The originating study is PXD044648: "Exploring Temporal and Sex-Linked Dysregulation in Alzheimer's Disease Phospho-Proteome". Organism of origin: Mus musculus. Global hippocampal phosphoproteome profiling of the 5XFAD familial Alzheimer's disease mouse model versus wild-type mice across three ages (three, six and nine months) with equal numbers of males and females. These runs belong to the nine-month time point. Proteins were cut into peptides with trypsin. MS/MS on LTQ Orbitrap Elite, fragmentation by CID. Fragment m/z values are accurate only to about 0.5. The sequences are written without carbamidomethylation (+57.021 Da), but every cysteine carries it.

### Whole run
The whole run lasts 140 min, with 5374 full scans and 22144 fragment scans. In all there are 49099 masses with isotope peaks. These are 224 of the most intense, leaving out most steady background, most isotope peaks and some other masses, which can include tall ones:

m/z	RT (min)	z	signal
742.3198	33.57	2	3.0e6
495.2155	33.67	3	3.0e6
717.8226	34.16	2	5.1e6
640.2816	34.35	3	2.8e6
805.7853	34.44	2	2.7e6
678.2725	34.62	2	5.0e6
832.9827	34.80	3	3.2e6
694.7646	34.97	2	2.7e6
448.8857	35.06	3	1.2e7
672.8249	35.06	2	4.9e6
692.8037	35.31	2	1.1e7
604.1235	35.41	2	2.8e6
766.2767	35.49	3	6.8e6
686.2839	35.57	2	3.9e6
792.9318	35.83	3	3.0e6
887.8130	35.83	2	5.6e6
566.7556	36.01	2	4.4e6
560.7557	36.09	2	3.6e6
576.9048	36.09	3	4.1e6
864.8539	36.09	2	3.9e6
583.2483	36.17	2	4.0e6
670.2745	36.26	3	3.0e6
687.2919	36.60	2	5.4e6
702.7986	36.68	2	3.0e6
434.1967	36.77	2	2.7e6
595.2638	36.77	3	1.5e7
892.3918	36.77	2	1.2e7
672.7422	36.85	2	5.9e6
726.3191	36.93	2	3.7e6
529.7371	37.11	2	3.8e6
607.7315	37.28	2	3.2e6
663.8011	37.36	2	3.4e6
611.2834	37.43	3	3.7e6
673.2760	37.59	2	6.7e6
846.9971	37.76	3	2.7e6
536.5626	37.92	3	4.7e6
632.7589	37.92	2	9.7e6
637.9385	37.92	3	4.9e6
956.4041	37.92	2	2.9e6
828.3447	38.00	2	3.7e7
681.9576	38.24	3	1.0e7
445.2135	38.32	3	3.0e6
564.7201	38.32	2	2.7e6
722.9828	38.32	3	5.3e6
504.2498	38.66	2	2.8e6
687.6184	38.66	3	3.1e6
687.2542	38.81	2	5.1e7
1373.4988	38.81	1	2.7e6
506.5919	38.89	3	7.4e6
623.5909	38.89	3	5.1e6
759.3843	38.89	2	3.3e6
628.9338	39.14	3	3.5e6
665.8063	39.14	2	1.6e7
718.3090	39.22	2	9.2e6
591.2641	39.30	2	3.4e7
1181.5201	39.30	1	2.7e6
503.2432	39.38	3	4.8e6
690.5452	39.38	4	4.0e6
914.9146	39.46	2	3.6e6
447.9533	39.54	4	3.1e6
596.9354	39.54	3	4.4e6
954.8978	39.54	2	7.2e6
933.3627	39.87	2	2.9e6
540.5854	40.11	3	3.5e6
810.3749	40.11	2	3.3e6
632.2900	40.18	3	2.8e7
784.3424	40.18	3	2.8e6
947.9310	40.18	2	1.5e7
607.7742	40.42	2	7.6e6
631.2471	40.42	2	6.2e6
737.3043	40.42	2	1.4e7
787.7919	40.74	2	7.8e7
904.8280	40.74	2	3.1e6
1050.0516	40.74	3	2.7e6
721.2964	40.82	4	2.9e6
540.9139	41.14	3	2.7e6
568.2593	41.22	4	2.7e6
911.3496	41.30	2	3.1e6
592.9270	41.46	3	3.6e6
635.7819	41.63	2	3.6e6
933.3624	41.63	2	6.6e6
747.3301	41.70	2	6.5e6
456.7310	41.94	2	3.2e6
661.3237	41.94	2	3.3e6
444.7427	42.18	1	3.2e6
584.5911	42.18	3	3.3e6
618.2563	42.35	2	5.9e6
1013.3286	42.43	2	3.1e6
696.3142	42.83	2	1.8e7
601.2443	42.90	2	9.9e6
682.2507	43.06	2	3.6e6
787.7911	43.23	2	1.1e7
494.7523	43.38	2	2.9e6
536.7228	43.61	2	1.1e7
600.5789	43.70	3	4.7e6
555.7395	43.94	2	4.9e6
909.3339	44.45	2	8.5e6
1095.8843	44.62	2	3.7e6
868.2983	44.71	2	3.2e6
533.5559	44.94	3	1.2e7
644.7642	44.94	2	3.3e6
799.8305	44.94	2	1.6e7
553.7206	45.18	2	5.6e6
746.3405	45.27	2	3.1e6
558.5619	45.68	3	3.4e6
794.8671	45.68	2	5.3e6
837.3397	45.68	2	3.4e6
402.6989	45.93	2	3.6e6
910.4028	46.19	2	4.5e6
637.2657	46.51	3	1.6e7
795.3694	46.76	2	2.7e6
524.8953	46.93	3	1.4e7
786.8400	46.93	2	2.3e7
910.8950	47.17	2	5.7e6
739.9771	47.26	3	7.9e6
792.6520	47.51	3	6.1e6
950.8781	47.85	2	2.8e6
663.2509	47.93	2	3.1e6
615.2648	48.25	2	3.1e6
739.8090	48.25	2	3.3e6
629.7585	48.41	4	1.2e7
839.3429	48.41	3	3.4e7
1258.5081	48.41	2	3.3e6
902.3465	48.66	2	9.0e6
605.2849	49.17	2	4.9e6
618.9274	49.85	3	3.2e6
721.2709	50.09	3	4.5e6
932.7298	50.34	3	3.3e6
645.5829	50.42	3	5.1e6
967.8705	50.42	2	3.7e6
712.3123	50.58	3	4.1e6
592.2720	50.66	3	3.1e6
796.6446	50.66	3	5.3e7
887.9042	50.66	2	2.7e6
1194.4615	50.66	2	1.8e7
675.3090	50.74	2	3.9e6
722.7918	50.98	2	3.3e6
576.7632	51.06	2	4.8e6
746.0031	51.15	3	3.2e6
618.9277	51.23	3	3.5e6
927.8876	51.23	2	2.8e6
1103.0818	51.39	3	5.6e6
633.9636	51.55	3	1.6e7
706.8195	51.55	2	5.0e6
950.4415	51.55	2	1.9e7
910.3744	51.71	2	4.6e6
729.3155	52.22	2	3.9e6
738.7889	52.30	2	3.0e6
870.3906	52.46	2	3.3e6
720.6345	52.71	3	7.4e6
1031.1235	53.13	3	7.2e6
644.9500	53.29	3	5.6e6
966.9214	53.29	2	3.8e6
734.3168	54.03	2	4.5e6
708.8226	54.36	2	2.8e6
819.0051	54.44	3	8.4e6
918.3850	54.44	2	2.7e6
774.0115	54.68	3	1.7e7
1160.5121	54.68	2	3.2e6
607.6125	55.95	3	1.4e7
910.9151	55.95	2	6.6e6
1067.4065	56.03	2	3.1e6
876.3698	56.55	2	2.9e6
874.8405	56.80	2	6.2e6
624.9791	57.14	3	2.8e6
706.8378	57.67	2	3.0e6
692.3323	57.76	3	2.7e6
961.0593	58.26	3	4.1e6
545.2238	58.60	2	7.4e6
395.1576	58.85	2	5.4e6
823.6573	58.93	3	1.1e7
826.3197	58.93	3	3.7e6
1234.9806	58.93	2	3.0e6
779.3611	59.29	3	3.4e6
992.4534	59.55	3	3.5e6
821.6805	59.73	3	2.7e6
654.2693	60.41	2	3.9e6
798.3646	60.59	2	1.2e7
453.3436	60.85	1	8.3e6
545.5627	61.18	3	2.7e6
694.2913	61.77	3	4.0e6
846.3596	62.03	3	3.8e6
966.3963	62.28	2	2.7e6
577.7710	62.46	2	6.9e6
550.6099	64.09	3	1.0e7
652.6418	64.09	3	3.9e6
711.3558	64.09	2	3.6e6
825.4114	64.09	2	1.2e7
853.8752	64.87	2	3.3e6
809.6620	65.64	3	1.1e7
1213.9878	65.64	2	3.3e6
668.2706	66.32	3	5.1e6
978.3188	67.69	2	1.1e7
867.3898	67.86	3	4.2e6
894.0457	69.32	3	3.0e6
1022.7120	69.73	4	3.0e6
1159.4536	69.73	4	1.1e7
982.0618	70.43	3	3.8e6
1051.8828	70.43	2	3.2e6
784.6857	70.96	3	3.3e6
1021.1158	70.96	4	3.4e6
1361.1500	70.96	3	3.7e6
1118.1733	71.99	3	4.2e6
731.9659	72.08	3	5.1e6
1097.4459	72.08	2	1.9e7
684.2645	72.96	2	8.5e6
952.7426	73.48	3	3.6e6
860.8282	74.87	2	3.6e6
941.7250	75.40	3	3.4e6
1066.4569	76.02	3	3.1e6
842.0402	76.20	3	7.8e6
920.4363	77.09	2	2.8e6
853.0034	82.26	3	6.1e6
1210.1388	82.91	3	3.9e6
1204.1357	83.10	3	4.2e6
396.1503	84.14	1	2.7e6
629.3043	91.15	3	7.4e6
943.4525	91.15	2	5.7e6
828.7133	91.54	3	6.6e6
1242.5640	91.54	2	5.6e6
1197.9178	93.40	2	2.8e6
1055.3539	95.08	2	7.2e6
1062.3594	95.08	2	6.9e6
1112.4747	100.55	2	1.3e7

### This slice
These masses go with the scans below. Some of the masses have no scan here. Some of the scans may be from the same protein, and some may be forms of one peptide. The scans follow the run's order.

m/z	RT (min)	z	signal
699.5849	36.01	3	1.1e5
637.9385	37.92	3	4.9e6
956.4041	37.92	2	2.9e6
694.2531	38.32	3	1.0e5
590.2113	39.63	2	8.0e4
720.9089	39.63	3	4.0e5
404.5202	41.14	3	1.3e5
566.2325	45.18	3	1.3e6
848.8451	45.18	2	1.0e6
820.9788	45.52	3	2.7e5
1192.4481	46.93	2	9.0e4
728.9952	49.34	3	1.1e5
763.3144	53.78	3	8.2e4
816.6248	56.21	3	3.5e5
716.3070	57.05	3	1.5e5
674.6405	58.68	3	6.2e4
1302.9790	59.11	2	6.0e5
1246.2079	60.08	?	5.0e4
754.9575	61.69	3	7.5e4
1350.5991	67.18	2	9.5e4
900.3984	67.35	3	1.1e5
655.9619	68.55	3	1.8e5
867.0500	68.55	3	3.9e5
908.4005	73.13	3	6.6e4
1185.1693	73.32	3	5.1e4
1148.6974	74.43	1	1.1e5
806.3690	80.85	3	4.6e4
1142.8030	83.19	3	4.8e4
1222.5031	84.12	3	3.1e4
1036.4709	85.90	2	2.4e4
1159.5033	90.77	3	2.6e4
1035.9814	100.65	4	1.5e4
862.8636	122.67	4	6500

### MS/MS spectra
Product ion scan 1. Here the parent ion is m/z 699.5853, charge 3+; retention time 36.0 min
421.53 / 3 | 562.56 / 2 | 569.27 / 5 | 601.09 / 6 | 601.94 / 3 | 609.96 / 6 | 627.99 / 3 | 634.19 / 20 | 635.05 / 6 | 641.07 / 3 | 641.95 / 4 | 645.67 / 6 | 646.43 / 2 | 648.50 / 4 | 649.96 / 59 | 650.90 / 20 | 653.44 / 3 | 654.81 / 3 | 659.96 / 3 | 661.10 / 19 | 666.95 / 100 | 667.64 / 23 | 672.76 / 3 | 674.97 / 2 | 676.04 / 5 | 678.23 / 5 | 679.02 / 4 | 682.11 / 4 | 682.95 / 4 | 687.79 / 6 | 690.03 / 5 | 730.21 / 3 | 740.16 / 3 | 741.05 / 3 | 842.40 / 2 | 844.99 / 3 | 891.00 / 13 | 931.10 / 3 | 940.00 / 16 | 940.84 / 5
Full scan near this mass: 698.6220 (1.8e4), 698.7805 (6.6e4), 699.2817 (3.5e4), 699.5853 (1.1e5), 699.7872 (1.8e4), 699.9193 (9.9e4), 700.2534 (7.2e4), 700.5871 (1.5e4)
Fragment annotation: 666.95 precursor-98^3; 940.00 y17^2; 891.00 y17-98^2; 682.95 y13-98^2; 659.96 y11^2; 653.44 y6
Sequences that fit:
  AM(+15.99)GDEDSGDS(+79.97)DTS(+79.97)PKPSPK, 0.25
  AM(+15.99)GDEDS(+79.97)GDSDTS(+79.97)PKPSPK, 0.20
  AM(+15.99)GDEDSGDSDTS(+79.97)PKPS(+79.97)PK, 0.10
  AM(+15.99)GDEDSGDSDT(+79.97)S(+79.97)PKPSPK, 0.05
  another sequence or form, 0.40
From: Disks large-associated protein 1 (Dlgap1, Q9D415), if the peptide is right

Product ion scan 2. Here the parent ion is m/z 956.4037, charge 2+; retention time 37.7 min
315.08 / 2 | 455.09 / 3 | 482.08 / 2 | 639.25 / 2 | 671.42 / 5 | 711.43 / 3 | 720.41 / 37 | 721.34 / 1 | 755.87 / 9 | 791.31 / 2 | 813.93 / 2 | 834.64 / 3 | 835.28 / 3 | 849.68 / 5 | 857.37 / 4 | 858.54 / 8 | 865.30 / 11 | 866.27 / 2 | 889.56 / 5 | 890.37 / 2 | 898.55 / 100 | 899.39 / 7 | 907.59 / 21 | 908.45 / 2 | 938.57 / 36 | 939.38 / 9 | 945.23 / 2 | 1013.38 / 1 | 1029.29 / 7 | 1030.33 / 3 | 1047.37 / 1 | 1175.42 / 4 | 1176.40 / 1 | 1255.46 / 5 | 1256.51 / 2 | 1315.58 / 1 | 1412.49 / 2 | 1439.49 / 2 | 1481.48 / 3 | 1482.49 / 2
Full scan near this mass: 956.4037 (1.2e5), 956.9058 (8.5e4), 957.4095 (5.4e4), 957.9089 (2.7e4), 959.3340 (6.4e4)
Fragment annotation: 720.41 y13^2; 907.59 precursor-98^2; 865.30 y8; 755.87 y14^2; 1029.29 b10-18; 1255.46 b12-17; 1175.42 y11; 711.43 y13-18^2; 866.27 y8 13C; 791.31 y15^2; 1256.51 b12-17 13C; 639.25 b7-98; 482.08 y4; 315.08 y3; 1176.40 y11 13C; 1047.37 b10
Sequences that fit:
  ENSAAPS(+79.97)PGRPQSAS(+79.97)PAK, 0.95
From: Paralemmin-1 (Palm, Q9Z0P4)

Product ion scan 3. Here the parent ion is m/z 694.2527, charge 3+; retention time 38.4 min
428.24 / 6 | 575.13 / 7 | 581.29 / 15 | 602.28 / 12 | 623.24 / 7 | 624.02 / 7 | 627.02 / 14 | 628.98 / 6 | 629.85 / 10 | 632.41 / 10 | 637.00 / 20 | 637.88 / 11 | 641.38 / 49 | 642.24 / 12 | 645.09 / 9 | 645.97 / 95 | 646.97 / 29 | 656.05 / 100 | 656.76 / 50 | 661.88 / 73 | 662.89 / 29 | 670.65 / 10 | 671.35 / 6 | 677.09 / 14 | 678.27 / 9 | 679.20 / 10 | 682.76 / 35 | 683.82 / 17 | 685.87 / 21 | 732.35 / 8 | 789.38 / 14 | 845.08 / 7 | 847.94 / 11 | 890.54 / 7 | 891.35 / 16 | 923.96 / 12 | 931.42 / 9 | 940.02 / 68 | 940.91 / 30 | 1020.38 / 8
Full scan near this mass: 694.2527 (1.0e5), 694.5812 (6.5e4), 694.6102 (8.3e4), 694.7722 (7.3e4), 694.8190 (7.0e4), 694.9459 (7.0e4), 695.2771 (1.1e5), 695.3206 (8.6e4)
Fragment annotation: 661.88 precursor-98^3; 940.02 y17^2; 682.76 y13-98^2; 627.02 y17^3; 789.38 y14^2; 602.28 y10^2; 670.65 y18^3
Sequences that fit:
  AMGDEDSGDSDTS(+79.97)PKPS(+79.97)PK, 0.15
  AMGDEDSGDS(+79.97)DTS(+79.97)PKPSPK, 0.15
  AMGDEDS(+79.97)GDSDTS(+79.97)PKPSPK, 0.10
  AMGDEDSGDSDT(+79.97)S(+79.97)PKPSPK, 0.05
  another sequence or form, 0.55
From: Disks large-associated protein 1 (Dlgap1, Q9D415), if the peptide is right

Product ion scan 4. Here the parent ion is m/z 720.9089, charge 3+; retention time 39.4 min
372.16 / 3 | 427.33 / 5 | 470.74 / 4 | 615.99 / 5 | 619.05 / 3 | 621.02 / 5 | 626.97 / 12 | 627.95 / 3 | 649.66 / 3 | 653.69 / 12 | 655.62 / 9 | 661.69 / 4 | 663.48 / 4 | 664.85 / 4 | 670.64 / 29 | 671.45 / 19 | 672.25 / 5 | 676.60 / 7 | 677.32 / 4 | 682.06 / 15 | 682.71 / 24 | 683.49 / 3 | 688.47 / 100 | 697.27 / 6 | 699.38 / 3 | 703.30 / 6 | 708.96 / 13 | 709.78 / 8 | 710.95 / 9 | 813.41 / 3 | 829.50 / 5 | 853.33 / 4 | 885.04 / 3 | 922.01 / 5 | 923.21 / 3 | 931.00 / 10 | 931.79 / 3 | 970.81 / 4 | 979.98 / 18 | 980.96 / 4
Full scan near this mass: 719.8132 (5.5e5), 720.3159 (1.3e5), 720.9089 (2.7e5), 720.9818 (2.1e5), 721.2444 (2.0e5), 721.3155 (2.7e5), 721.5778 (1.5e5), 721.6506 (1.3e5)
Fragment annotation: none made
Sequences that fit: no reliable match

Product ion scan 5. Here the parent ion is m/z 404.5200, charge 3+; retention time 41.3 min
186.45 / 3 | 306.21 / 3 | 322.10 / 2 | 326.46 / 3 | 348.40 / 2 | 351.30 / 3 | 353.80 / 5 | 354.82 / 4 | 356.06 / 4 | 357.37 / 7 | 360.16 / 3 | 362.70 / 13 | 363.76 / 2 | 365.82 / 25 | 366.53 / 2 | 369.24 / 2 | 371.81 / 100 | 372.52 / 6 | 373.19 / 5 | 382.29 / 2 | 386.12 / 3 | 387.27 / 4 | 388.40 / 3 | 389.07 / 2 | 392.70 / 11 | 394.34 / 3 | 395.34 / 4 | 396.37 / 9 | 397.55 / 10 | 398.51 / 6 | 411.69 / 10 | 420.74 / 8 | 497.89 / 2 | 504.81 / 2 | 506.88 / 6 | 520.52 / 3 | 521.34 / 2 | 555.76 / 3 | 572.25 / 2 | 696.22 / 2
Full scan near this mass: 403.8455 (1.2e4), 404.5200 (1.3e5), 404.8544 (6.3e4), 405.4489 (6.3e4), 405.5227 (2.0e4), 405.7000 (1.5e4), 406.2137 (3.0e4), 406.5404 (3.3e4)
Fragment annotation: 411.69 b7-18^2; 420.74 b7^2; 506.88 y9-98^2; 306.21 y6-98^2; 555.76 y9^2; 322.10 b3-18
Sequences that fit:
  TTHYGS(+79.97)LPQK, 0.70
  TT(+79.97)HYGSLPQK, 0.15
  TTHY(+79.97)GSLPQK, 0.10
From: Myelin basic protein (Mbp, P04370)

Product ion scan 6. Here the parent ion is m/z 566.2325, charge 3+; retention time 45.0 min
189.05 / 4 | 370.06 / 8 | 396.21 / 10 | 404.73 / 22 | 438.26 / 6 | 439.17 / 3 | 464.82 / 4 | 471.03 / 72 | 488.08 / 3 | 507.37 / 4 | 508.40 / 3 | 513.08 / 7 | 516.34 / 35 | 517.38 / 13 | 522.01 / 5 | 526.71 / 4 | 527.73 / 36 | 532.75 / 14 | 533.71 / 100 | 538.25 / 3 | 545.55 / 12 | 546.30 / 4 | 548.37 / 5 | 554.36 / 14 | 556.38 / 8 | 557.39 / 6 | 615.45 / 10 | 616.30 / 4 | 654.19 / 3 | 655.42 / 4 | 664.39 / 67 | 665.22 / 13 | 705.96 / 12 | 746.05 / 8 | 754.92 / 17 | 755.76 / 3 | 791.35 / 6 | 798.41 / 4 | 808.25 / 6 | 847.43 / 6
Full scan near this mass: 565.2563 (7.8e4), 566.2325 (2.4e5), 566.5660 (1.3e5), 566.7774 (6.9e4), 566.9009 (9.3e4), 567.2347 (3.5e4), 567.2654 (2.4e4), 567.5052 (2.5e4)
Fragment annotation: 533.71 precursor-98^3; 471.03 y13-98^3; 664.39 y12^2; 404.73 y8^2; 754.92 y13^2; 532.75 y14^3; 545.55 b11-98^2; 705.96 y13-98^2; 396.21 b7-98^2 or y8-17^2; 615.45 y12-98^2; 746.05 y13-18^2; 370.06 b3; 808.25 y8; 798.41 y14^2; 189.05 b2; 654.19 y6; 538.25 a5
Sequences that fit:
  TST(+79.97)PVRS(+79.97)PGGSTMMK, 0.95
From: Paralemmin-1 (Palm, Q9Z0P4)

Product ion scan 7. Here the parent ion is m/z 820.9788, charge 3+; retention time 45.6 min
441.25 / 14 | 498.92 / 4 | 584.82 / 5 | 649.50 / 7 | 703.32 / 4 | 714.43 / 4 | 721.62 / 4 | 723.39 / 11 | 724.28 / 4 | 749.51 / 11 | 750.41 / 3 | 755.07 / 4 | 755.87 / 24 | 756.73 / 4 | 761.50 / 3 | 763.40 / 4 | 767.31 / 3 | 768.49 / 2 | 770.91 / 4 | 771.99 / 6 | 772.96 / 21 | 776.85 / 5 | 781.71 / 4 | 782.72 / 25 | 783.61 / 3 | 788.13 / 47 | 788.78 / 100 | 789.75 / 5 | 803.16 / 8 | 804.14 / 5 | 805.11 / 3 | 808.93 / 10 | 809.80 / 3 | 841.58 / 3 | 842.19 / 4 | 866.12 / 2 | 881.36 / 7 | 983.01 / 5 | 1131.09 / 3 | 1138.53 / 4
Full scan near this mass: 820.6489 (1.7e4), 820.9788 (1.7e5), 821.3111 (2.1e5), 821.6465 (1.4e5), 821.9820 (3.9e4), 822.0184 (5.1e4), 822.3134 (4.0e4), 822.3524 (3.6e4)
Fragment annotation: 788.78 precursor-98^3; 441.25 y8^2; 749.51 y14^2; 649.50 y12^2; 881.36 y8; 584.82 y11^2; 983.01 y18^2; 1131.09 y20^2; 866.12 b8-98
Sequences that fit:
  AES(+79.97)ES(+79.97)DGQAEETADPQSLHSGR, 0.90
From: Eukaryotic translation initiation factor 4 gamma 3 (Eif4g3, Q80XI3)

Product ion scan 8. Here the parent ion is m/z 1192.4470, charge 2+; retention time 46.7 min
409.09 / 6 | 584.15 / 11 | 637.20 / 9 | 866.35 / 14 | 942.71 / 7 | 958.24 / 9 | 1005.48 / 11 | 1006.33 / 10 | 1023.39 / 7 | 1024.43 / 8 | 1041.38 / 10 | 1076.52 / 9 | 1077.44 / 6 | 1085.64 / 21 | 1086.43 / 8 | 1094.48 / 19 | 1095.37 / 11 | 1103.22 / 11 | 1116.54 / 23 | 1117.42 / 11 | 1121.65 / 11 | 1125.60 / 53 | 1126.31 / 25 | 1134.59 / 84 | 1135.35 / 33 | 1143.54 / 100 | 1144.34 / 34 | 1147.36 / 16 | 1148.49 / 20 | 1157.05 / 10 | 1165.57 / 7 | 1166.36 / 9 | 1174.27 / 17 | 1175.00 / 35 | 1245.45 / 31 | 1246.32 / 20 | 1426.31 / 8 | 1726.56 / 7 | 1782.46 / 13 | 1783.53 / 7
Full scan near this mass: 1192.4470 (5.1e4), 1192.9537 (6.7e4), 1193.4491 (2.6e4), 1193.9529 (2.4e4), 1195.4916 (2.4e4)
Fragment annotation: 1143.54 precursor-98^2; 1245.45 y10; 1148.49 y9; 1246.32 y10 13C; 1147.36 y10-98; 866.35 y7; 1782.46 y15; 584.15 b5-18; 1041.38 b10-98; 637.20 y5; 958.24 b9; 1426.31 y11; 1783.53 y15 13C; 942.71 y16^2; 409.09 y3
Sequences that fit:
  EENQTGPTTT(+79.97)PS(+79.97)DTQDLDM(+15.99)K, 0.65
  EENQTGPT(+79.97)TTPS(+79.97)DTQDLDM(+15.99)K, 0.05
  another sequence or form, 0.30
From: Paralemmin-1 (Palm, Q9Z0P4), if the peptide is right

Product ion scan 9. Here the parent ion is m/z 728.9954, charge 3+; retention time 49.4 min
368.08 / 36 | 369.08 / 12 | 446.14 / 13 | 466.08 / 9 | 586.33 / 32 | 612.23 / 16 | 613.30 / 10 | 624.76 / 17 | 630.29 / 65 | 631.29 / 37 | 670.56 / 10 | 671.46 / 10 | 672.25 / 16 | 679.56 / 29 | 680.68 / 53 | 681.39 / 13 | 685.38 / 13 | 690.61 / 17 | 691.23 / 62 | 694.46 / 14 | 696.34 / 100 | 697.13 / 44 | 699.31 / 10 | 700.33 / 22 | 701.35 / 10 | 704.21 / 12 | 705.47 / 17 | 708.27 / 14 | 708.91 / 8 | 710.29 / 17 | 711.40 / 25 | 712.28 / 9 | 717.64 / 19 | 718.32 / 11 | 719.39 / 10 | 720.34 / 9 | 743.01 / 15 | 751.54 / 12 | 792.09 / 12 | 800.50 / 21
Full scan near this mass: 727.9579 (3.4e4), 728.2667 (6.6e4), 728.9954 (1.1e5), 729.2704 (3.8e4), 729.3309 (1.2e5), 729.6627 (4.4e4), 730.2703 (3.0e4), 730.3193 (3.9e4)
Fragment annotation: 696.34 precursor-98^3; 630.29 b11-98^2; 586.33 y5; 679.56 b11^2; 700.33 y6; 800.50 b13^2; 751.54 b13-98^2; 701.35 y6 13C
Sequences that fit:
  SM(+15.99)ESLRQDS(+79.97)LNQNPVSQR, 0.50
  S(+79.97)M(+15.99)ESLRQDSLNQNPVSQR, 0.30
  SM(+15.99)ES(+79.97)LRQDSLNQNPVSQR, 0.10
From: Glutamate receptor ionotropic, NMDA 2A (Grin2a, P35436)

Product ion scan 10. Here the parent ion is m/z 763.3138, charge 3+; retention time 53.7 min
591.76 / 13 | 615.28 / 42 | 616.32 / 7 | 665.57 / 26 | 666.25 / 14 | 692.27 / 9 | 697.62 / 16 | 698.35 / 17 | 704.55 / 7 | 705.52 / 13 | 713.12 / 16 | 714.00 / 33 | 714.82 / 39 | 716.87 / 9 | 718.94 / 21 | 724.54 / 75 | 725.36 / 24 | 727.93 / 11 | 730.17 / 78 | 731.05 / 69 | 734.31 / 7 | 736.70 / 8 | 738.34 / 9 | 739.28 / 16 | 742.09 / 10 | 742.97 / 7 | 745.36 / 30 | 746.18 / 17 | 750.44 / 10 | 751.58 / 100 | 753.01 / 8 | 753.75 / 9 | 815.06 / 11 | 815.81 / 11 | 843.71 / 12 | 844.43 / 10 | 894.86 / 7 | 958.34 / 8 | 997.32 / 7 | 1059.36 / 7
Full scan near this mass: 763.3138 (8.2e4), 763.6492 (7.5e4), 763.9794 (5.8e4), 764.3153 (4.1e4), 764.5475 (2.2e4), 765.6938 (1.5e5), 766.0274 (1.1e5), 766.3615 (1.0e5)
Fragment annotation: 615.28 y10^2; 739.28 b7-17; 666.25 y11^2; 843.71 y15^2; 815.81 y14^2; 738.34 b7-18; 958.34 b9 or y17^2; 894.86 y16^2; 1059.36 b10
Sequences that fit:
  EENQTGPTTTPS(+79.97)DTQDLDMK, 0.55
  EENQTGPTTTPSDT(+79.97)QDLDMK, 0.30
  EENQTGPTTT(+79.97)PSDTQDLDMK, 0.05
From: Paralemmin-1 (Palm, Q9Z0P4)

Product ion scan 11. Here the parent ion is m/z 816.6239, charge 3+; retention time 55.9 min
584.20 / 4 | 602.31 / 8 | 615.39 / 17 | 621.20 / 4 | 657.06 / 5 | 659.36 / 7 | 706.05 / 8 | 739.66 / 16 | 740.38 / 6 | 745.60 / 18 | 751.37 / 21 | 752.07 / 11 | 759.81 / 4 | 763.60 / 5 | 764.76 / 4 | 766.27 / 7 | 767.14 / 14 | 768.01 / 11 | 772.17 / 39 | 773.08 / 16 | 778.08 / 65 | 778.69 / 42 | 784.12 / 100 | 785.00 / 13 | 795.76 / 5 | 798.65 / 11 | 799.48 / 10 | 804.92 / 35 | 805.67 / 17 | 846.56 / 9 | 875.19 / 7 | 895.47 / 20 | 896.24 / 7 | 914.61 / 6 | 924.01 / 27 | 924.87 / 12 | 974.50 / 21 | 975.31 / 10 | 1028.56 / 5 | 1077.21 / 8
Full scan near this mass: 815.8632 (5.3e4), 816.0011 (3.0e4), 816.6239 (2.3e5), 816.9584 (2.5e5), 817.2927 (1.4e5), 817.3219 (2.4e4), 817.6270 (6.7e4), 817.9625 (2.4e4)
Fragment annotation: 784.12 precursor-98^3; 924.01 y15^2; 974.50 y16^2; 895.47 y14^2; 615.39 y10^2; 846.56 y14-98^2 or y13^2; 706.05 y11^2; 602.31 b5; 659.36 b6; 1028.56 b17^2; 657.06 y11-98^2; 621.20 y5; 584.20 b5-18
Sequences that fit:
  EENQTGPT(+79.97)TT(+79.97)PS(+79.97)DTQDLDMK, 0.25
  EENQTGPTT(+79.97)T(+79.97)PS(+79.97)DTQDLDMK, 0.15
  EENQTGPT(+79.97)TT(+79.97)PSDT(+79.97)QDLDMK, 0.15
  EENQTGPTTT(+79.97)PS(+79.97)DT(+79.97)QDLDMK, 0.10
  another sequence or form, 0.35
From: Paralemmin-1 (Palm, Q9Z0P4), if the peptide is right

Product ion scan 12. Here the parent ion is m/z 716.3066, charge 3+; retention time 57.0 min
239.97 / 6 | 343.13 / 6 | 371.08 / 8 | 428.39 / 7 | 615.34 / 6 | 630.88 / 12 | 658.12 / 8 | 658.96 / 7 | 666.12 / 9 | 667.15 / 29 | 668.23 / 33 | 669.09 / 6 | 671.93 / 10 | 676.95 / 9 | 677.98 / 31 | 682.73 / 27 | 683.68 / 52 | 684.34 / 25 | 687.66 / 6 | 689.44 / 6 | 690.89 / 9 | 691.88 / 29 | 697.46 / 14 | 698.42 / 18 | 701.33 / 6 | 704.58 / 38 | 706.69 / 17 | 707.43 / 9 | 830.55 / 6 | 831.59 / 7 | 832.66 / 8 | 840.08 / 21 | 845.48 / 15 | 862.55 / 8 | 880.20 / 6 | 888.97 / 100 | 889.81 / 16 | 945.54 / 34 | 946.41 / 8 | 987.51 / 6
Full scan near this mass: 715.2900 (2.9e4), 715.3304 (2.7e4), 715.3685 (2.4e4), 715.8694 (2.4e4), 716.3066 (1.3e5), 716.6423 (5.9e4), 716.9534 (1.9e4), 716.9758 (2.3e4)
Fragment annotation: 888.97 y15^2; 683.68 precursor-98^3; 945.54 y16^2; 668.23 y17^3; 840.08 y15-98^2; 845.48 y14^2; 697.46 y12^2 or y18^3; 630.88 y16^3; 371.08 b4; 428.39 y7^2
Sequences that fit:
  GSLIST(+79.97)DSGNS(+79.97)LPDRNPEK, 0.40
  GSLIS(+79.97)TDSGNS(+79.97)LPDRNPEK, 0.15
  GSLIST(+79.97)DS(+79.97)GNSLPDRNPEK, 0.15
  GSLIS(+79.97)TDS(+79.97)GNSLPDRNPEK, 0.05
  another sequence or form, 0.25
From: Dedicator of cytokinesis protein 9 (Dock9, Q8BIK4), if the peptide is right

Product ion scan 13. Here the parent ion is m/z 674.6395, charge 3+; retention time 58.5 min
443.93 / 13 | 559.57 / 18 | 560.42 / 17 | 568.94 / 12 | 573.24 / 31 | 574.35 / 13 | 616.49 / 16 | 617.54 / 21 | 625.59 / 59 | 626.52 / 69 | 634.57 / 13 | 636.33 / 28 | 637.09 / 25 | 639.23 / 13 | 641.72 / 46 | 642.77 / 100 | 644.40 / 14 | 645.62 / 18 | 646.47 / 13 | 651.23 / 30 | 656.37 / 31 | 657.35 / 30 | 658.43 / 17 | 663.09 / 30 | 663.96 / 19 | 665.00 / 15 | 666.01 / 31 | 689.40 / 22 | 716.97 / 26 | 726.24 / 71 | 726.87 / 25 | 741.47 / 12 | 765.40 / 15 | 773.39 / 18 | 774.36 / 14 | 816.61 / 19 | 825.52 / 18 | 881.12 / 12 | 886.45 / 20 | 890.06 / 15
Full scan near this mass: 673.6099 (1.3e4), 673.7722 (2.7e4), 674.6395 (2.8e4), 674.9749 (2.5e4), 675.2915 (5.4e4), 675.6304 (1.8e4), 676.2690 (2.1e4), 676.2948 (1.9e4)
Fragment annotation: 625.59 b10^2; 573.24 y5; 886.45 y8; 773.39 y7; 825.52 b14^2; 890.06 b15^2; 644.40 y6; 574.35 y5 13C; 443.93 y8^2; 568.94 b9^2
Sequences that fit:
  EQTRT(+79.97)PDEVLEAEAEPK, 0.75
  EQT(+79.97)RTPDEVLEAEAEPK, 0.25
From: Eukaryotic translation initiation factor 4 gamma 3 (Eif4g3, Q80XI3)

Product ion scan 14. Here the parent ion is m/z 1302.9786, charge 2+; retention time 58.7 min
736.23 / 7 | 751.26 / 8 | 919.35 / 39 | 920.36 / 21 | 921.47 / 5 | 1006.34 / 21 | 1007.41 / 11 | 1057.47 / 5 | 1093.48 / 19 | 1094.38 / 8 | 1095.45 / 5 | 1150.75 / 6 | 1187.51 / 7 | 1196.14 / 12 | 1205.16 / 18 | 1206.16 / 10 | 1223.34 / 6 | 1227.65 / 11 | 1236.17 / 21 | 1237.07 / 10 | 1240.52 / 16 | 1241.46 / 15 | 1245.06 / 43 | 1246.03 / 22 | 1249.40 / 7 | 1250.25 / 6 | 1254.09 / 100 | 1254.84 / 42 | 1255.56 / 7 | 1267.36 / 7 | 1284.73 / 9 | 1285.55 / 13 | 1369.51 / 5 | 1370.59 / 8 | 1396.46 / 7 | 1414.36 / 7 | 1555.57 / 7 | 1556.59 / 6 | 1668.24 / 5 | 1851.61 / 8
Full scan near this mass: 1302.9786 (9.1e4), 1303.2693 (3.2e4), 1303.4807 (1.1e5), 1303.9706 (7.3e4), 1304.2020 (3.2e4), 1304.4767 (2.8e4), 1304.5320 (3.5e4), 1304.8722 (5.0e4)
Fragment annotation: 1254.09 precursor-98^2; 919.35 y9; 920.36 y9 13C; 1006.34 y10; 1236.17 b10; 1093.48 y11; 1240.52 y12; 1241.46 y12 13C; 1007.41 y10 13C; 1237.07 b10 13C; 751.26 y7; 1094.38 y11 13C; 1851.61 y17; 1267.36 b11-98; 1414.36 b12-98; 736.23 b6-18; 1555.57 y15; 1556.59 y15 13C; 1369.51 y13
Sequences that fit:
  ETCS(+79.97)PVS(+79.97)EGEEFSSPATNTCGAK, 0.70
  ET(+79.97)CS(+79.97)PVSEGEEFSSPATNTCGAK, 0.10
  ET(+79.97)CSPVS(+79.97)EGEEFSSPATNTCGAK, 0.10
From: Solute carrier family 7 member 14 (Slc7a14, Q8BXR1)

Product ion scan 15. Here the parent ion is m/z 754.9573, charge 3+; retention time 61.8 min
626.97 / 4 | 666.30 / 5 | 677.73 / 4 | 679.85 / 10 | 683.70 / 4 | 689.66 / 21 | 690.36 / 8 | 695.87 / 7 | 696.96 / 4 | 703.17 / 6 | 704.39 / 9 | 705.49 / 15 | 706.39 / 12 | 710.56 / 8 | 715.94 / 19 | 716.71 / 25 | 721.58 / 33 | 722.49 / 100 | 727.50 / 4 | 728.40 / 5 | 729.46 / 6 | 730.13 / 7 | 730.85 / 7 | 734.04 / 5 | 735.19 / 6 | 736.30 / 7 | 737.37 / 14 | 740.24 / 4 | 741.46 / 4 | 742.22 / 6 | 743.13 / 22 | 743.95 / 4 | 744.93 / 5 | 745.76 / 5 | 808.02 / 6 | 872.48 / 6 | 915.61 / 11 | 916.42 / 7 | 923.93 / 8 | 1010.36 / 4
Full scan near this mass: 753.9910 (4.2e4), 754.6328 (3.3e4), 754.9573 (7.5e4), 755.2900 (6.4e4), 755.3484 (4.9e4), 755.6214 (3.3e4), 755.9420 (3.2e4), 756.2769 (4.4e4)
Fragment annotation: 722.49 precursor-98^3; 715.94 y13-98^2; 679.85 y11^2; 736.30 y12^2; 735.19 b7
Sequences that fit:
  GDM(+15.99)ISQSGLS(+79.97)NSTESLDS(+79.97)MK, 0.20
  GDM(+15.99)ISQSGLSNS(+79.97)TESLDS(+79.97)MK, 0.15
  GDM(+15.99)ISQSGLS(+79.97)NSTES(+79.97)LDSMK, 0.15
  GDM(+15.99)ISQSGLSNS(+79.97)TES(+79.97)LDSMK, 0.10
  another sequence or form, 0.40
From: Disks large-associated protein 1 (Dlgap1, Q9D415), if the peptide is right

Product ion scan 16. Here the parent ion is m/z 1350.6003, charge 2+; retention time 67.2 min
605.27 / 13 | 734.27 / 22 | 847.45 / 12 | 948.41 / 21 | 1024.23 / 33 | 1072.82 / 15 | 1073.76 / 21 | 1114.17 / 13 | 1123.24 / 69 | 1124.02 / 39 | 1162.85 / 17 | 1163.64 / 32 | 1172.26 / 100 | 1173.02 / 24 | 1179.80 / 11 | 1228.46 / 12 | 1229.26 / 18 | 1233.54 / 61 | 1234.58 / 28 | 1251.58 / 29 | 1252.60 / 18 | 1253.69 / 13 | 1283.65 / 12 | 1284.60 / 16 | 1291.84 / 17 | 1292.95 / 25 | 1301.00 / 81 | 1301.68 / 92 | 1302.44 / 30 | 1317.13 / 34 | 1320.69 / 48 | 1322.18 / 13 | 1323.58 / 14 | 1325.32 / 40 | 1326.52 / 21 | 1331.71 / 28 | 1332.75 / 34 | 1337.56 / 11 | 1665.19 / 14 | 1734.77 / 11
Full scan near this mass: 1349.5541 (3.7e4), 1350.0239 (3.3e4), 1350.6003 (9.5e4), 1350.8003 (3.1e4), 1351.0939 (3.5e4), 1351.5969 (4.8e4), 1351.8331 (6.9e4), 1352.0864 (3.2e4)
Fragment annotation: 1172.26 y21^2; 1301.00 precursor-98^2; 1123.24 y21-98^2 or y20^2; 1233.54 b11; 1024.23 y19-98^2 or y18^2; 1163.64 y10; 1234.58 b11 13C; 734.27 y6; 948.41 y8 or b9-17; 1072.82 y19^2; 605.27 y5; 1228.46 y22^2; 847.45 y7; 1337.56 y12; 1179.80 y22-98^2; 1734.77 y15
Sequences that fit:
  ENIPTPALES(+79.97)TESSNTTIEDEDVK selected as M+1, 0.45
  ENIPTPALEST(+79.97)ESSNTTIEDEDVK selected as M+1, 0.30
  ENIPTPALESTES(+79.97)SNTTIEDEDVK selected as M+1, 0.10
  ENIPTPALESTESS(+79.97)NTTIEDEDVK selected as M+1, 0.05
From: Calcium/calmodulin-dependent protein kinase II, delta (Camk2d, F6RWZ9)

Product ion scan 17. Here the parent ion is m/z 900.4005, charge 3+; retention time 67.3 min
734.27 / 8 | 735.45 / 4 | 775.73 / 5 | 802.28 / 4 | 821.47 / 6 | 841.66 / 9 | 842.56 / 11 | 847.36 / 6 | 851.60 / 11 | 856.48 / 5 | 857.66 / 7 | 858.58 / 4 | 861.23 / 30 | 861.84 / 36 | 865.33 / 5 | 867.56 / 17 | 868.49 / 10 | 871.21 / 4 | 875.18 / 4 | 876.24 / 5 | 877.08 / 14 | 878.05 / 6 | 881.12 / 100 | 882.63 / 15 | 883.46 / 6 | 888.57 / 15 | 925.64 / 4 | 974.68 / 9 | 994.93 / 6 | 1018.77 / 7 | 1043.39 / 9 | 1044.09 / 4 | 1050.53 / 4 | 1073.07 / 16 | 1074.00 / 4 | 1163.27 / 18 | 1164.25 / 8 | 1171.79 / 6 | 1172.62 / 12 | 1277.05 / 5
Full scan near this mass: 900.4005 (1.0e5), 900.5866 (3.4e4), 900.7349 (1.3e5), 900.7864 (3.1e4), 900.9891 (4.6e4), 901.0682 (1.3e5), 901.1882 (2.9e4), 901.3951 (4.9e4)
Fragment annotation: 1163.27 y10 or y21-18^2; 1073.07 y19^2; 974.68 b18-18^2; 734.27 y6; 847.36 y7; 735.45 y6 13C
Sequences that fit:
  ENIPTPALESTES(+79.97)SNTTIEDEDVK, 0.20
  ENIPTPALES(+79.97)TESSNTTIEDEDVK, 0.20
  ENIPTPALESTESS(+79.97)NTTIEDEDVK, 0.20
  ENIPTPALEST(+79.97)ESSNTTIEDEDVK, 0.15
  another sequence or form, 0.25
From: Calcium/calmodulin-dependent protein kinase II, delta (Camk2d, F6RWZ9), if the peptide is right

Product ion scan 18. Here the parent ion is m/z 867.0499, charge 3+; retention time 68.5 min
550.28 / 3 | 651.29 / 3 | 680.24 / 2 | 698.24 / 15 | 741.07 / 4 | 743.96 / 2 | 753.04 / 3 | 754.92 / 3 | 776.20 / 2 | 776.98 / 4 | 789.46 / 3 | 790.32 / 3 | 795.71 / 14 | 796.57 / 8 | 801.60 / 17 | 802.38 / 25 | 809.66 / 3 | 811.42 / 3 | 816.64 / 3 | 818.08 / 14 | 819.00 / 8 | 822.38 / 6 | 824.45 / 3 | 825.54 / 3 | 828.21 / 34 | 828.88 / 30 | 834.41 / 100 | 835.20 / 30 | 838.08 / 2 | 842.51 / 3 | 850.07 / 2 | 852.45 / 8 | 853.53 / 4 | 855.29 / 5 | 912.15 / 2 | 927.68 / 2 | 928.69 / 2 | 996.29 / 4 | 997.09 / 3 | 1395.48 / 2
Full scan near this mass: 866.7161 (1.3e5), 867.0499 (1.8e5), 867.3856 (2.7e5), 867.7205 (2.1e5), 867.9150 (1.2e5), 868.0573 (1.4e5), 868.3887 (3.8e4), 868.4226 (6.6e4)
Fragment annotation: none made
Sequences that fit: not identified

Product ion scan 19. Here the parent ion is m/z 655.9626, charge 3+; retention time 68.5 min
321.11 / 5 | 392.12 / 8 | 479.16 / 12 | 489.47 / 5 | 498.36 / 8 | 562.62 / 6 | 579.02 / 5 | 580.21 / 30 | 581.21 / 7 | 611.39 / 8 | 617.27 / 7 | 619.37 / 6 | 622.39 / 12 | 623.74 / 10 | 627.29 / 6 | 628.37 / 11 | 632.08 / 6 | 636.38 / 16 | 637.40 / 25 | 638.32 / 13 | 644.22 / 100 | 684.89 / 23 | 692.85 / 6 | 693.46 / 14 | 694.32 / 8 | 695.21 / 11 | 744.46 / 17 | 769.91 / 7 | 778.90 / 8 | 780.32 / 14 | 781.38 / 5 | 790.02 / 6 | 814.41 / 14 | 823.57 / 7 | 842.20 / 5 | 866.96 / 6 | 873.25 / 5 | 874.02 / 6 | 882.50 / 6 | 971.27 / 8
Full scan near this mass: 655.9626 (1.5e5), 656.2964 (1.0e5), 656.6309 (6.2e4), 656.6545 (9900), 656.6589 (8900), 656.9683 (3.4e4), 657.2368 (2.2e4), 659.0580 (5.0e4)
Fragment annotation: 580.21 y6; 637.40 b11^2; 684.89 b12-18^2; 744.46 b13^2; 636.38 y12^2; 814.41 b15-18^2; 780.32 y8; 479.16 y5; 628.37 b11-18^2; 695.21 b6; 971.27 b8; 392.12 y4; 498.36 y10^2; 778.90 b14-18^2; 581.21 y6 13C; 627.29 y12-18^2; 866.96 b16^2; 882.50 y16^2; 692.85 y13^2; 562.62 y11^2; 781.38 y8 13C; 842.20 b7; 321.11 y3
Sequences that fit:
  TTS(+79.97)PDLFESQSLTSASSK, 0.85
  TT(+79.97)SPDLFESQSLTSASSK, 0.05
  T(+79.97)TSPDLFESQSLTSASSK, 0.05
From: MKIAA1065 protein (Epn2, Q69ZS5)

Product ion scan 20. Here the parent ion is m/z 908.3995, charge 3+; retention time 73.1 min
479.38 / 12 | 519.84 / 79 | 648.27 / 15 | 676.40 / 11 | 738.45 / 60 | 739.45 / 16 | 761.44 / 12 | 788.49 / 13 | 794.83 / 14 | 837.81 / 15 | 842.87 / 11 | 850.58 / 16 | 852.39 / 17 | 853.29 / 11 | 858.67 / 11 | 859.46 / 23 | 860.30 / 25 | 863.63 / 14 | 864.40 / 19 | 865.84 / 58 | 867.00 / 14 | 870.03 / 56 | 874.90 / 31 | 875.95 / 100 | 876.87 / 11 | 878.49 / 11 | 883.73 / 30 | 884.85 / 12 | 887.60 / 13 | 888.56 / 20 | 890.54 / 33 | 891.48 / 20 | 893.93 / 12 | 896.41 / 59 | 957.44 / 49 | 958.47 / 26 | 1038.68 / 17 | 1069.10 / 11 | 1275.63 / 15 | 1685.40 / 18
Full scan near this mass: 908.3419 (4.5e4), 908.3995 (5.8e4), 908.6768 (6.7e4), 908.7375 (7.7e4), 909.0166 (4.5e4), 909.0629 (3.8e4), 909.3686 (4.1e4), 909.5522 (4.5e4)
Fragment annotation: 875.95 precursor-98^3; 519.84 y9^2; 888.56 y16^2; 1685.40 b15; 1038.68 y9; 788.49 y14^2; 842.87 b16-98^2; 1069.10 y19^2; 676.40 y12^2
Sequences that fit:
  VDENENCSSLGS(+79.97)PSEPPQTLDLVR, 0.55
  another sequence or form, 0.45
From: Regulation of nuclear pre-mRNA domain-containing protein 1A (Rprd1a, Q8VDS4), if the peptide is right

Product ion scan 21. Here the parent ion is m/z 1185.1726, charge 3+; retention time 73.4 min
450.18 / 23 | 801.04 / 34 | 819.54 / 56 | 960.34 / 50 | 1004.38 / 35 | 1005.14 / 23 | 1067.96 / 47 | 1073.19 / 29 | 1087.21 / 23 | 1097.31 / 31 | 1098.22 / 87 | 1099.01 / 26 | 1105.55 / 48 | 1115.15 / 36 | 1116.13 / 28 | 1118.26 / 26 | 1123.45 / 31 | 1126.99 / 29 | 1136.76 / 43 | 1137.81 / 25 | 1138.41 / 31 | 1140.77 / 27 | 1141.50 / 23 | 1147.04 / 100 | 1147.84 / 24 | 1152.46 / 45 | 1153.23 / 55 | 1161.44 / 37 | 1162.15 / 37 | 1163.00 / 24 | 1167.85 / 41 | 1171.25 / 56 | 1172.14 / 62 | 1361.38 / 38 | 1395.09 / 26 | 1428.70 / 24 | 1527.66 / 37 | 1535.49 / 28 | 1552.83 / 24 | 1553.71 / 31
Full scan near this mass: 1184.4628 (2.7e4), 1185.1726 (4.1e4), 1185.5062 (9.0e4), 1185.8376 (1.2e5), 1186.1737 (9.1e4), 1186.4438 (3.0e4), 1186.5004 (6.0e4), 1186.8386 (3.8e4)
Fragment annotation: 1171.25 y23^2; 819.54 y16^2; 1152.46 precursor-98^3; 1004.38 y20^2; 1097.31 y22^2 or b10-17; 1123.45 y11; 1552.83 b30^2; 450.18 y4
Sequences that fit:
  LSQTAS(+79.97)EDSDVFGEADAIQNNGTSAEDTAVTDSK, 0.15
  LS(+79.97)QTASEDSDVFGEADAIQNNGTSAEDTAVTDSK, 0.15
  LSQTASEDS(+79.97)DVFGEADAIQNNGTSAEDTAVTDSK, 0.15
  LSQT(+79.97)ASEDSDVFGEADAIQNNGTSAEDTAVTDSK, 0.10
  another sequence or form, 0.45
From: Myelin basic protein (Mbp, P04370), if the peptide is right

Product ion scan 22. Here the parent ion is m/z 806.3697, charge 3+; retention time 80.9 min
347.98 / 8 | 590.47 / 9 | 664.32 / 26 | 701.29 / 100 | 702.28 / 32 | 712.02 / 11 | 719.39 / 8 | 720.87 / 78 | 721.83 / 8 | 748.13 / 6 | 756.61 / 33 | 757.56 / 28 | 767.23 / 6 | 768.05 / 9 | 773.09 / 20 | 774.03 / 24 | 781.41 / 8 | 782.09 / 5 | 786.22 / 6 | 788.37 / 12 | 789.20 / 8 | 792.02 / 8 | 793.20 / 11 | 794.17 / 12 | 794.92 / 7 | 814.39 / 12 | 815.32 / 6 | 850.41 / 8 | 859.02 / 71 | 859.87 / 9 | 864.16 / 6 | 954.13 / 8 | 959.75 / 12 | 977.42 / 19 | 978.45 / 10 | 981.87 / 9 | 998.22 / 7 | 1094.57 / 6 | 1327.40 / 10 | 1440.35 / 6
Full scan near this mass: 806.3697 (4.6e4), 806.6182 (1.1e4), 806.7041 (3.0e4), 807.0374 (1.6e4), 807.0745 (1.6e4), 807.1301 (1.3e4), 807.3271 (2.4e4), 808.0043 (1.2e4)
Fragment annotation: 701.29 y6; 720.87 b13^2; 859.02 b15^2; 702.28 y6 13C; 664.32 b12^2; 774.03 precursor-98^3; 977.42 y8; 814.39 y7; 793.20 b14-18^2; 712.02 b13-18^2; 1327.40 b12; 978.45 y8 13C; 850.41 y14^2; 815.32 y7 13C; 1440.35 b13
Sequences that fit:
  QNSATESAES(+79.97)IEIYIPEAQTR, 0.30
  QNS(+79.97)ATESAESIEIYIPEAQTR, 0.25
  QNSATES(+79.97)AESIEIYIPEAQTR, 0.15
  QNSAT(+79.97)ESAESIEIYIPEAQTR, 0.15
From: Disks large-associated protein 1 (Dlgap1, Q9D415)

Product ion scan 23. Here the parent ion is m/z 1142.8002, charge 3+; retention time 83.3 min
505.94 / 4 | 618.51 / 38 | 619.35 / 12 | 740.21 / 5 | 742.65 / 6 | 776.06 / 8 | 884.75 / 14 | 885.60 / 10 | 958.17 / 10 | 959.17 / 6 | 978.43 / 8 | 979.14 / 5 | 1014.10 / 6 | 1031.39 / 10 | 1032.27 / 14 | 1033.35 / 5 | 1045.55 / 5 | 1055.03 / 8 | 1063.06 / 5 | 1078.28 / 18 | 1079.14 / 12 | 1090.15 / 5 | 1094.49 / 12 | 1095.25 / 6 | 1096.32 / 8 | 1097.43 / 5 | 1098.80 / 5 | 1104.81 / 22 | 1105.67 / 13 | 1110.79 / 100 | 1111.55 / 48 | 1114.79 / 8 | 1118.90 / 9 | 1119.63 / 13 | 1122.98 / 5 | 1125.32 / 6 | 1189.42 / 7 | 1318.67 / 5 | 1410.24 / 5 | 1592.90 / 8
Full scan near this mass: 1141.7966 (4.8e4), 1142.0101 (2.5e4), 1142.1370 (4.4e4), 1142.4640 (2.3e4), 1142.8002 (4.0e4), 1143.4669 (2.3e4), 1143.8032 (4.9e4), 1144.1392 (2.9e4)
Fragment annotation: 618.51 y11^2; 884.75 y17^2; 1031.39 y19^2; 958.17 y18^2; 1096.32 b19^2 or b20-98^2; 740.21 y14^2; 505.94 y9^2
Sequences that fit:
  LDS(+79.97)DS(+79.97)DEEDAQFFSMASGVPQTPAPEPSRR, 0.60
  another sequence or form, 0.40
From: Autophagy-related protein 2 homolog A (Atg2a, Q6P4T0), if the peptide is right

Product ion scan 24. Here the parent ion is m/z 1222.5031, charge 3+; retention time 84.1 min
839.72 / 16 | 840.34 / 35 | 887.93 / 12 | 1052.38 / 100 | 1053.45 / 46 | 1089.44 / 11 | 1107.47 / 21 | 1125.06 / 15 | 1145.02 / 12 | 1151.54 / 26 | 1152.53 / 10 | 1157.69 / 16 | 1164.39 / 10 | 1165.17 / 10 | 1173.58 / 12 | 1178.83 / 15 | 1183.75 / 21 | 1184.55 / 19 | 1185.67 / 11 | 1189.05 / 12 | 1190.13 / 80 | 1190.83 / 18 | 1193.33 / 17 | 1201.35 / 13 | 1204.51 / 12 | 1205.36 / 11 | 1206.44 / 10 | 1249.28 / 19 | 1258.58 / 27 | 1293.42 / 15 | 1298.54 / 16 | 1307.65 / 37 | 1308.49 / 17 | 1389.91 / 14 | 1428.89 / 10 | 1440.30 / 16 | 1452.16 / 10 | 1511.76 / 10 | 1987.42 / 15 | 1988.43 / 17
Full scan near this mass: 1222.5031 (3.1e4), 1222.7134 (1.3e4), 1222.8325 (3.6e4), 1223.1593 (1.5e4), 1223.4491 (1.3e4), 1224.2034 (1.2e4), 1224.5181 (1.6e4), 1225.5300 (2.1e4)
Fragment annotation: 1052.38 y10; 1190.13 precursor-98^3; 1053.45 y10 13C; 1307.65 b23^2; 840.34 y8; 1258.58 b23-98^2; 1151.54 y11; 1107.47 b20^2; 1988.43 b18 13C; 839.72 y15^2; 1298.54 b23-18^2; 1440.30 y26^2; 1987.42 b18; 1389.91 y25^2; 1511.76 b27^2; 1152.53 y11 13C
Sequences that fit:
  TDPACLETGQDS(+79.97)EDDSGEPEDWVPDPVDADPVK, 0.40
  TDPACLETGQDSEDDS(+79.97)GEPEDWVPDPVDADPVK, 0.30
  TDPACLET(+79.97)GQDSEDDSGEPEDWVPDPVDADPVK, 0.10
  T(+79.97)DPACLETGQDSEDDSGEPEDWVPDPVDADPVK, 0.05
From: Anaphase-promoting complex subunit 2 (Anapc2, Q8BZQ7)

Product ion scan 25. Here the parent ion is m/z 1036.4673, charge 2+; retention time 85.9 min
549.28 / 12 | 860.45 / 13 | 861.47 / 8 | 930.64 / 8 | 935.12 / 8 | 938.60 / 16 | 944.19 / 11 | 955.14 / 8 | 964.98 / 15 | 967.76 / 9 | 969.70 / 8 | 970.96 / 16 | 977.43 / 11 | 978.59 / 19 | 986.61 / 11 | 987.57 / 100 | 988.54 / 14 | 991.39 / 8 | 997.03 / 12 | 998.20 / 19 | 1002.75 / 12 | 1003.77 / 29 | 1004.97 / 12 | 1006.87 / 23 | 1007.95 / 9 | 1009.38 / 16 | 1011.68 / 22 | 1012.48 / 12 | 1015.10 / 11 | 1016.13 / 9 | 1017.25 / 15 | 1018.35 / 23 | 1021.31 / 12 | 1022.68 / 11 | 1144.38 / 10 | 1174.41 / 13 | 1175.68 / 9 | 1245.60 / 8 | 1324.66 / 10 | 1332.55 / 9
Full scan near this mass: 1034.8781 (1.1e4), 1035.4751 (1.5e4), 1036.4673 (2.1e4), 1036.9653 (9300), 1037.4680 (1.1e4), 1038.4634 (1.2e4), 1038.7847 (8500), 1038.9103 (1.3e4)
Fragment annotation: 987.57 precursor-98^2; 1009.38 y9-18; 1174.41 y10; 860.45 y8; 549.28 y5; 944.19 y18-98^2 or y17^2; 1332.55 y12; 1245.60 y11; 861.47 y8 13C
Sequences that fit:
  SPYFSASSAFS(+79.97)PTILSSDK, 0.90
From: Kinesin-like protein KIF21A (Kif21a, Q9QXL2)

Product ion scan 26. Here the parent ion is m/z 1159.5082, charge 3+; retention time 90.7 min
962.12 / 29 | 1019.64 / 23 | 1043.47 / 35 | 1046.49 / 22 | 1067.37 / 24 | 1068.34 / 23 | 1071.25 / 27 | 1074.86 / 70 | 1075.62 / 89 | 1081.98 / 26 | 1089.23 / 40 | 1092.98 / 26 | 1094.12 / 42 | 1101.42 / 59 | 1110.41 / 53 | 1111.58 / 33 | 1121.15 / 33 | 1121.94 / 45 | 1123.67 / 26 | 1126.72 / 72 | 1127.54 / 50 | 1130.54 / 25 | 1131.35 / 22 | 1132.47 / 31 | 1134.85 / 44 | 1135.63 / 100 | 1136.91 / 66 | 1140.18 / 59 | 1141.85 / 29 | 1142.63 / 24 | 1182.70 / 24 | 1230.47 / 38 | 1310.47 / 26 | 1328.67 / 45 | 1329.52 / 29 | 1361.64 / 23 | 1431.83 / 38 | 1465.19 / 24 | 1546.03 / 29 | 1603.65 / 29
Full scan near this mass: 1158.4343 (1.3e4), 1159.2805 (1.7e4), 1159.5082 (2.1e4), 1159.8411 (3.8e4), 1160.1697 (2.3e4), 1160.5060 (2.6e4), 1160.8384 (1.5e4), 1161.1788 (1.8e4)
Fragment annotation: 1126.72 precursor-98^3; 1074.86 y20^2 or b20^2; 1328.67 b12; 1431.83 b14-98; 1546.03 b29^2; 1603.65 b30^2
Sequences that fit:
  SQSVS(+79.97)PTSFLTISNEGSEESPCSADDLLADPR, 0.25
  S(+79.97)QSVSPTSFLTISNEGSEESPCSADDLLADPR, 0.15
  SQS(+79.97)VSPTSFLTISNEGSEESPCSADDLLADPR, 0.05
  SQSVSPTS(+79.97)FLTISNEGSEESPCSADDLLADPR, 0.05
  another sequence or form, 0.50
From: Protein FAM117B (Fam117b, Q3U3E2), if the peptide is right

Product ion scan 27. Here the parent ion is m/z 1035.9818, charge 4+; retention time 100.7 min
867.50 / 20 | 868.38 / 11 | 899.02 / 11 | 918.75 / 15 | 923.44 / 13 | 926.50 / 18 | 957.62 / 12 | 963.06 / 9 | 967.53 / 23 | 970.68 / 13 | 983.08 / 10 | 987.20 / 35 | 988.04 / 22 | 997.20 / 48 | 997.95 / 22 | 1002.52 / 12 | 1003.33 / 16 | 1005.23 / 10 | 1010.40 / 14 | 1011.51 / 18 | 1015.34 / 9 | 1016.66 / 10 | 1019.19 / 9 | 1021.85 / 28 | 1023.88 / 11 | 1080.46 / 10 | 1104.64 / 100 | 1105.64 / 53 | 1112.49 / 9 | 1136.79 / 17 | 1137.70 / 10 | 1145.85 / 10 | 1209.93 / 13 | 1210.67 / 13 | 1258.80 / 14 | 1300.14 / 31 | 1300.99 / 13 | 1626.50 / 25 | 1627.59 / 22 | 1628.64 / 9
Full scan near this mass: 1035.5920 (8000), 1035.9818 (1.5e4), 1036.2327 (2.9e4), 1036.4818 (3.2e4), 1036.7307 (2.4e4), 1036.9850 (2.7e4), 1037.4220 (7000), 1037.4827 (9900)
Fragment annotation: 1104.64 y20^2; 1626.50 b15; 1627.59 b15 13C; 867.50 y8; 1011.51 precursor-98^4; 1010.40 b10; 1209.93 y22^2; 923.44 b9; 868.38 y8 13C
Sequences that fit:
  ASNSLIS(+79.97)GLSQDEEDPPLPPTPMNSLVDECPLDQGLPK, 0.20
  ASNS(+79.97)LISGLSQDEEDPPLPPTPMNSLVDECPLDQGLPK, 0.20
  AS(+79.97)NSLISGLSQDEEDPPLPPTPMNSLVDECPLDQGLPK, 0.15
  another sequence or form, 0.45
From: Exopolyphosphatase PRUNE1 (Prune1, Q8BIW1), if the peptide is right

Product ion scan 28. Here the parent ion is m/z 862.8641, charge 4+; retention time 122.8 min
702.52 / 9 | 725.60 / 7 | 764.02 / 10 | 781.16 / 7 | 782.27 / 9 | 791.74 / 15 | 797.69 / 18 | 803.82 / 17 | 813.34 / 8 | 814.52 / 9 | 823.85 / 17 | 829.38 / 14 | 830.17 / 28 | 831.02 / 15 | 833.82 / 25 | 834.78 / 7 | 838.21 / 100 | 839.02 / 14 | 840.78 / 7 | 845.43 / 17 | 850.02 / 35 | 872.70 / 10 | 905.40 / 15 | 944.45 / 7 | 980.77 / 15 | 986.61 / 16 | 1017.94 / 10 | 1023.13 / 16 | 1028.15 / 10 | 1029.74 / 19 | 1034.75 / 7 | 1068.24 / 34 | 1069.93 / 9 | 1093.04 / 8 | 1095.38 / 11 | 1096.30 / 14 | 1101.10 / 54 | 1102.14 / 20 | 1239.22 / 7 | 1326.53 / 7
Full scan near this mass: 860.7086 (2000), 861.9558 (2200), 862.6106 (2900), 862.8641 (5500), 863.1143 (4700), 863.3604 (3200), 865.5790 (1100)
Fragment annotation: none made
Sequences that fit: none found

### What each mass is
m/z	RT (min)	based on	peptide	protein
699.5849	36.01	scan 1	AM(+15.99)GDEDSGDS(+79.97)DTS(+79.97)PKPSPK (only a guess)	Dlgap1, if the peptide is right
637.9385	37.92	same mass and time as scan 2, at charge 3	ENSAAPS(+79.97)PGRPQSAS(+79.97)PAK	Palm
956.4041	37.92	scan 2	ENSAAPS(+79.97)PGRPQSAS(+79.97)PAK	Palm
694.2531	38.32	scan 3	AMGDEDSGDSDTS(+79.97)PKPS(+79.97)PK (only a guess)	Dlgap1, if the peptide is right
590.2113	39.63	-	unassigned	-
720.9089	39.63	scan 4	unassigned	-
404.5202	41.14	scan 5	TTHYGS(+79.97)LPQK (site uncertain)	Mbp
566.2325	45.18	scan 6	TST(+79.97)PVRS(+79.97)PGGSTMMK	Palm
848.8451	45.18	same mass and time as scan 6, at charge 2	TST(+79.97)PVRS(+79.97)PGGSTMMK	Palm
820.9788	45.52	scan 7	AES(+79.97)ES(+79.97)DGQAEETADPQSLHSGR	Eif4g3
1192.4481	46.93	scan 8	EENQTGPTTT(+79.97)PS(+79.97)DTQDLDM(+15.99)K (uncertain)	Palm, if the peptide is right
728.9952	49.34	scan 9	SM(+15.99)ESLRQDS(+79.97)LNQNPVSQR (site uncertain)	Grin2a
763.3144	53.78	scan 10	EENQTGPTTTPS(+79.97)DTQDLDMK (site uncertain)	Palm
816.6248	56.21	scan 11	EENQTGPT(+79.97)TT(+79.97)PS(+79.97)DTQDLDMK (only a guess)	Palm, if the peptide is right
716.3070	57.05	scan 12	GSLIST(+79.97)DSGNS(+79.97)LPDRNPEK (only a guess)	Dock9, if the peptide is right
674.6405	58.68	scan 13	EQTRT(+79.97)PDEVLEAEAEPK (site uncertain)	Eif4g3
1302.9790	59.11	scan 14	ETCS(+79.97)PVS(+79.97)EGEEFSSPATNTCGAK (site uncertain)	Slc7a14
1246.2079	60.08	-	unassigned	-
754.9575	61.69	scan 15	GDM(+15.99)ISQSGLS(+79.97)NSTESLDS(+79.97)MK (only a guess)	Dlgap1, if the peptide is right
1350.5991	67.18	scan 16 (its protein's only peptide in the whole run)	ENIPTPALES(+79.97)TESSNTTIEDEDVK selected as M+1 (site uncertain)	Camk2d (rests on one peptide)
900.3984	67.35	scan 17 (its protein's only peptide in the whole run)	ENIPTPALESTES(+79.97)SNTTIEDEDVK (only a guess)	Camk2d, if the peptide is right (rests on one peptide)
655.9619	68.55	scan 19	TTS(+79.97)PDLFESQSLTSASSK (site uncertain)	Epn2
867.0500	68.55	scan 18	unassigned	-
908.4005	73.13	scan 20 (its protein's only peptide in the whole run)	VDENENCSSLGS(+79.97)PSEPPQTLDLVR (uncertain)	Rprd1a, if the peptide is right (rests on one peptide)
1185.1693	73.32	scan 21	LSQTAS(+79.97)EDSDVFGEADAIQNNGTSAEDTAVTDSK (only a guess)	Mbp, if the peptide is right
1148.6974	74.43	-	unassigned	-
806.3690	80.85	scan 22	QNSATESAES(+79.97)IEIYIPEAQTR (site uncertain)	Dlgap1
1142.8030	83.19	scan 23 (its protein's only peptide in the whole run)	LDS(+79.97)DS(+79.97)DEEDAQFFSMASGVPQTPAPEPSRR (uncertain)	Atg2a, if the peptide is right (rests on one peptide)
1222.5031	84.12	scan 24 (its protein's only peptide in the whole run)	TDPACLETGQDS(+79.97)EDDSGEPEDWVPDPVDADPVK (site uncertain)	Anapc2 (rests on one peptide)
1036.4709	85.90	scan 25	SPYFSASSAFS(+79.97)PTILSSDK	Kif21a
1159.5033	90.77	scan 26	SQSVS(+79.97)PTSFLTISNEGSEESPCSADDLLADPR (only a guess)	Fam117b, if the peptide is right
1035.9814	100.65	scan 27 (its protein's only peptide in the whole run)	ASNSLIS(+79.97)GLSQDEEDPPLPPTPMNSLVDECPLDQGLPK (only a guess)	Prune1, if the peptide is right (rests on one peptide)
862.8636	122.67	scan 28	unassigned	-

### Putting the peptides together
- Scans 2, 6 and 10: 3 peptides of Paralemmin-1 (Palm, Q9Z0P4). These scans cover residues 110-127, 151-165 and 354-373 of its 383 residues. Scans 8 and 11 may belong here too.
- Scans 7 and 13: 2 peptides of Eukaryotic translation initiation factor 4 gamma 3 (Eif4g3, Q80XI3). These scans cover residues 468-489 and 509-525 of its 1579 residues.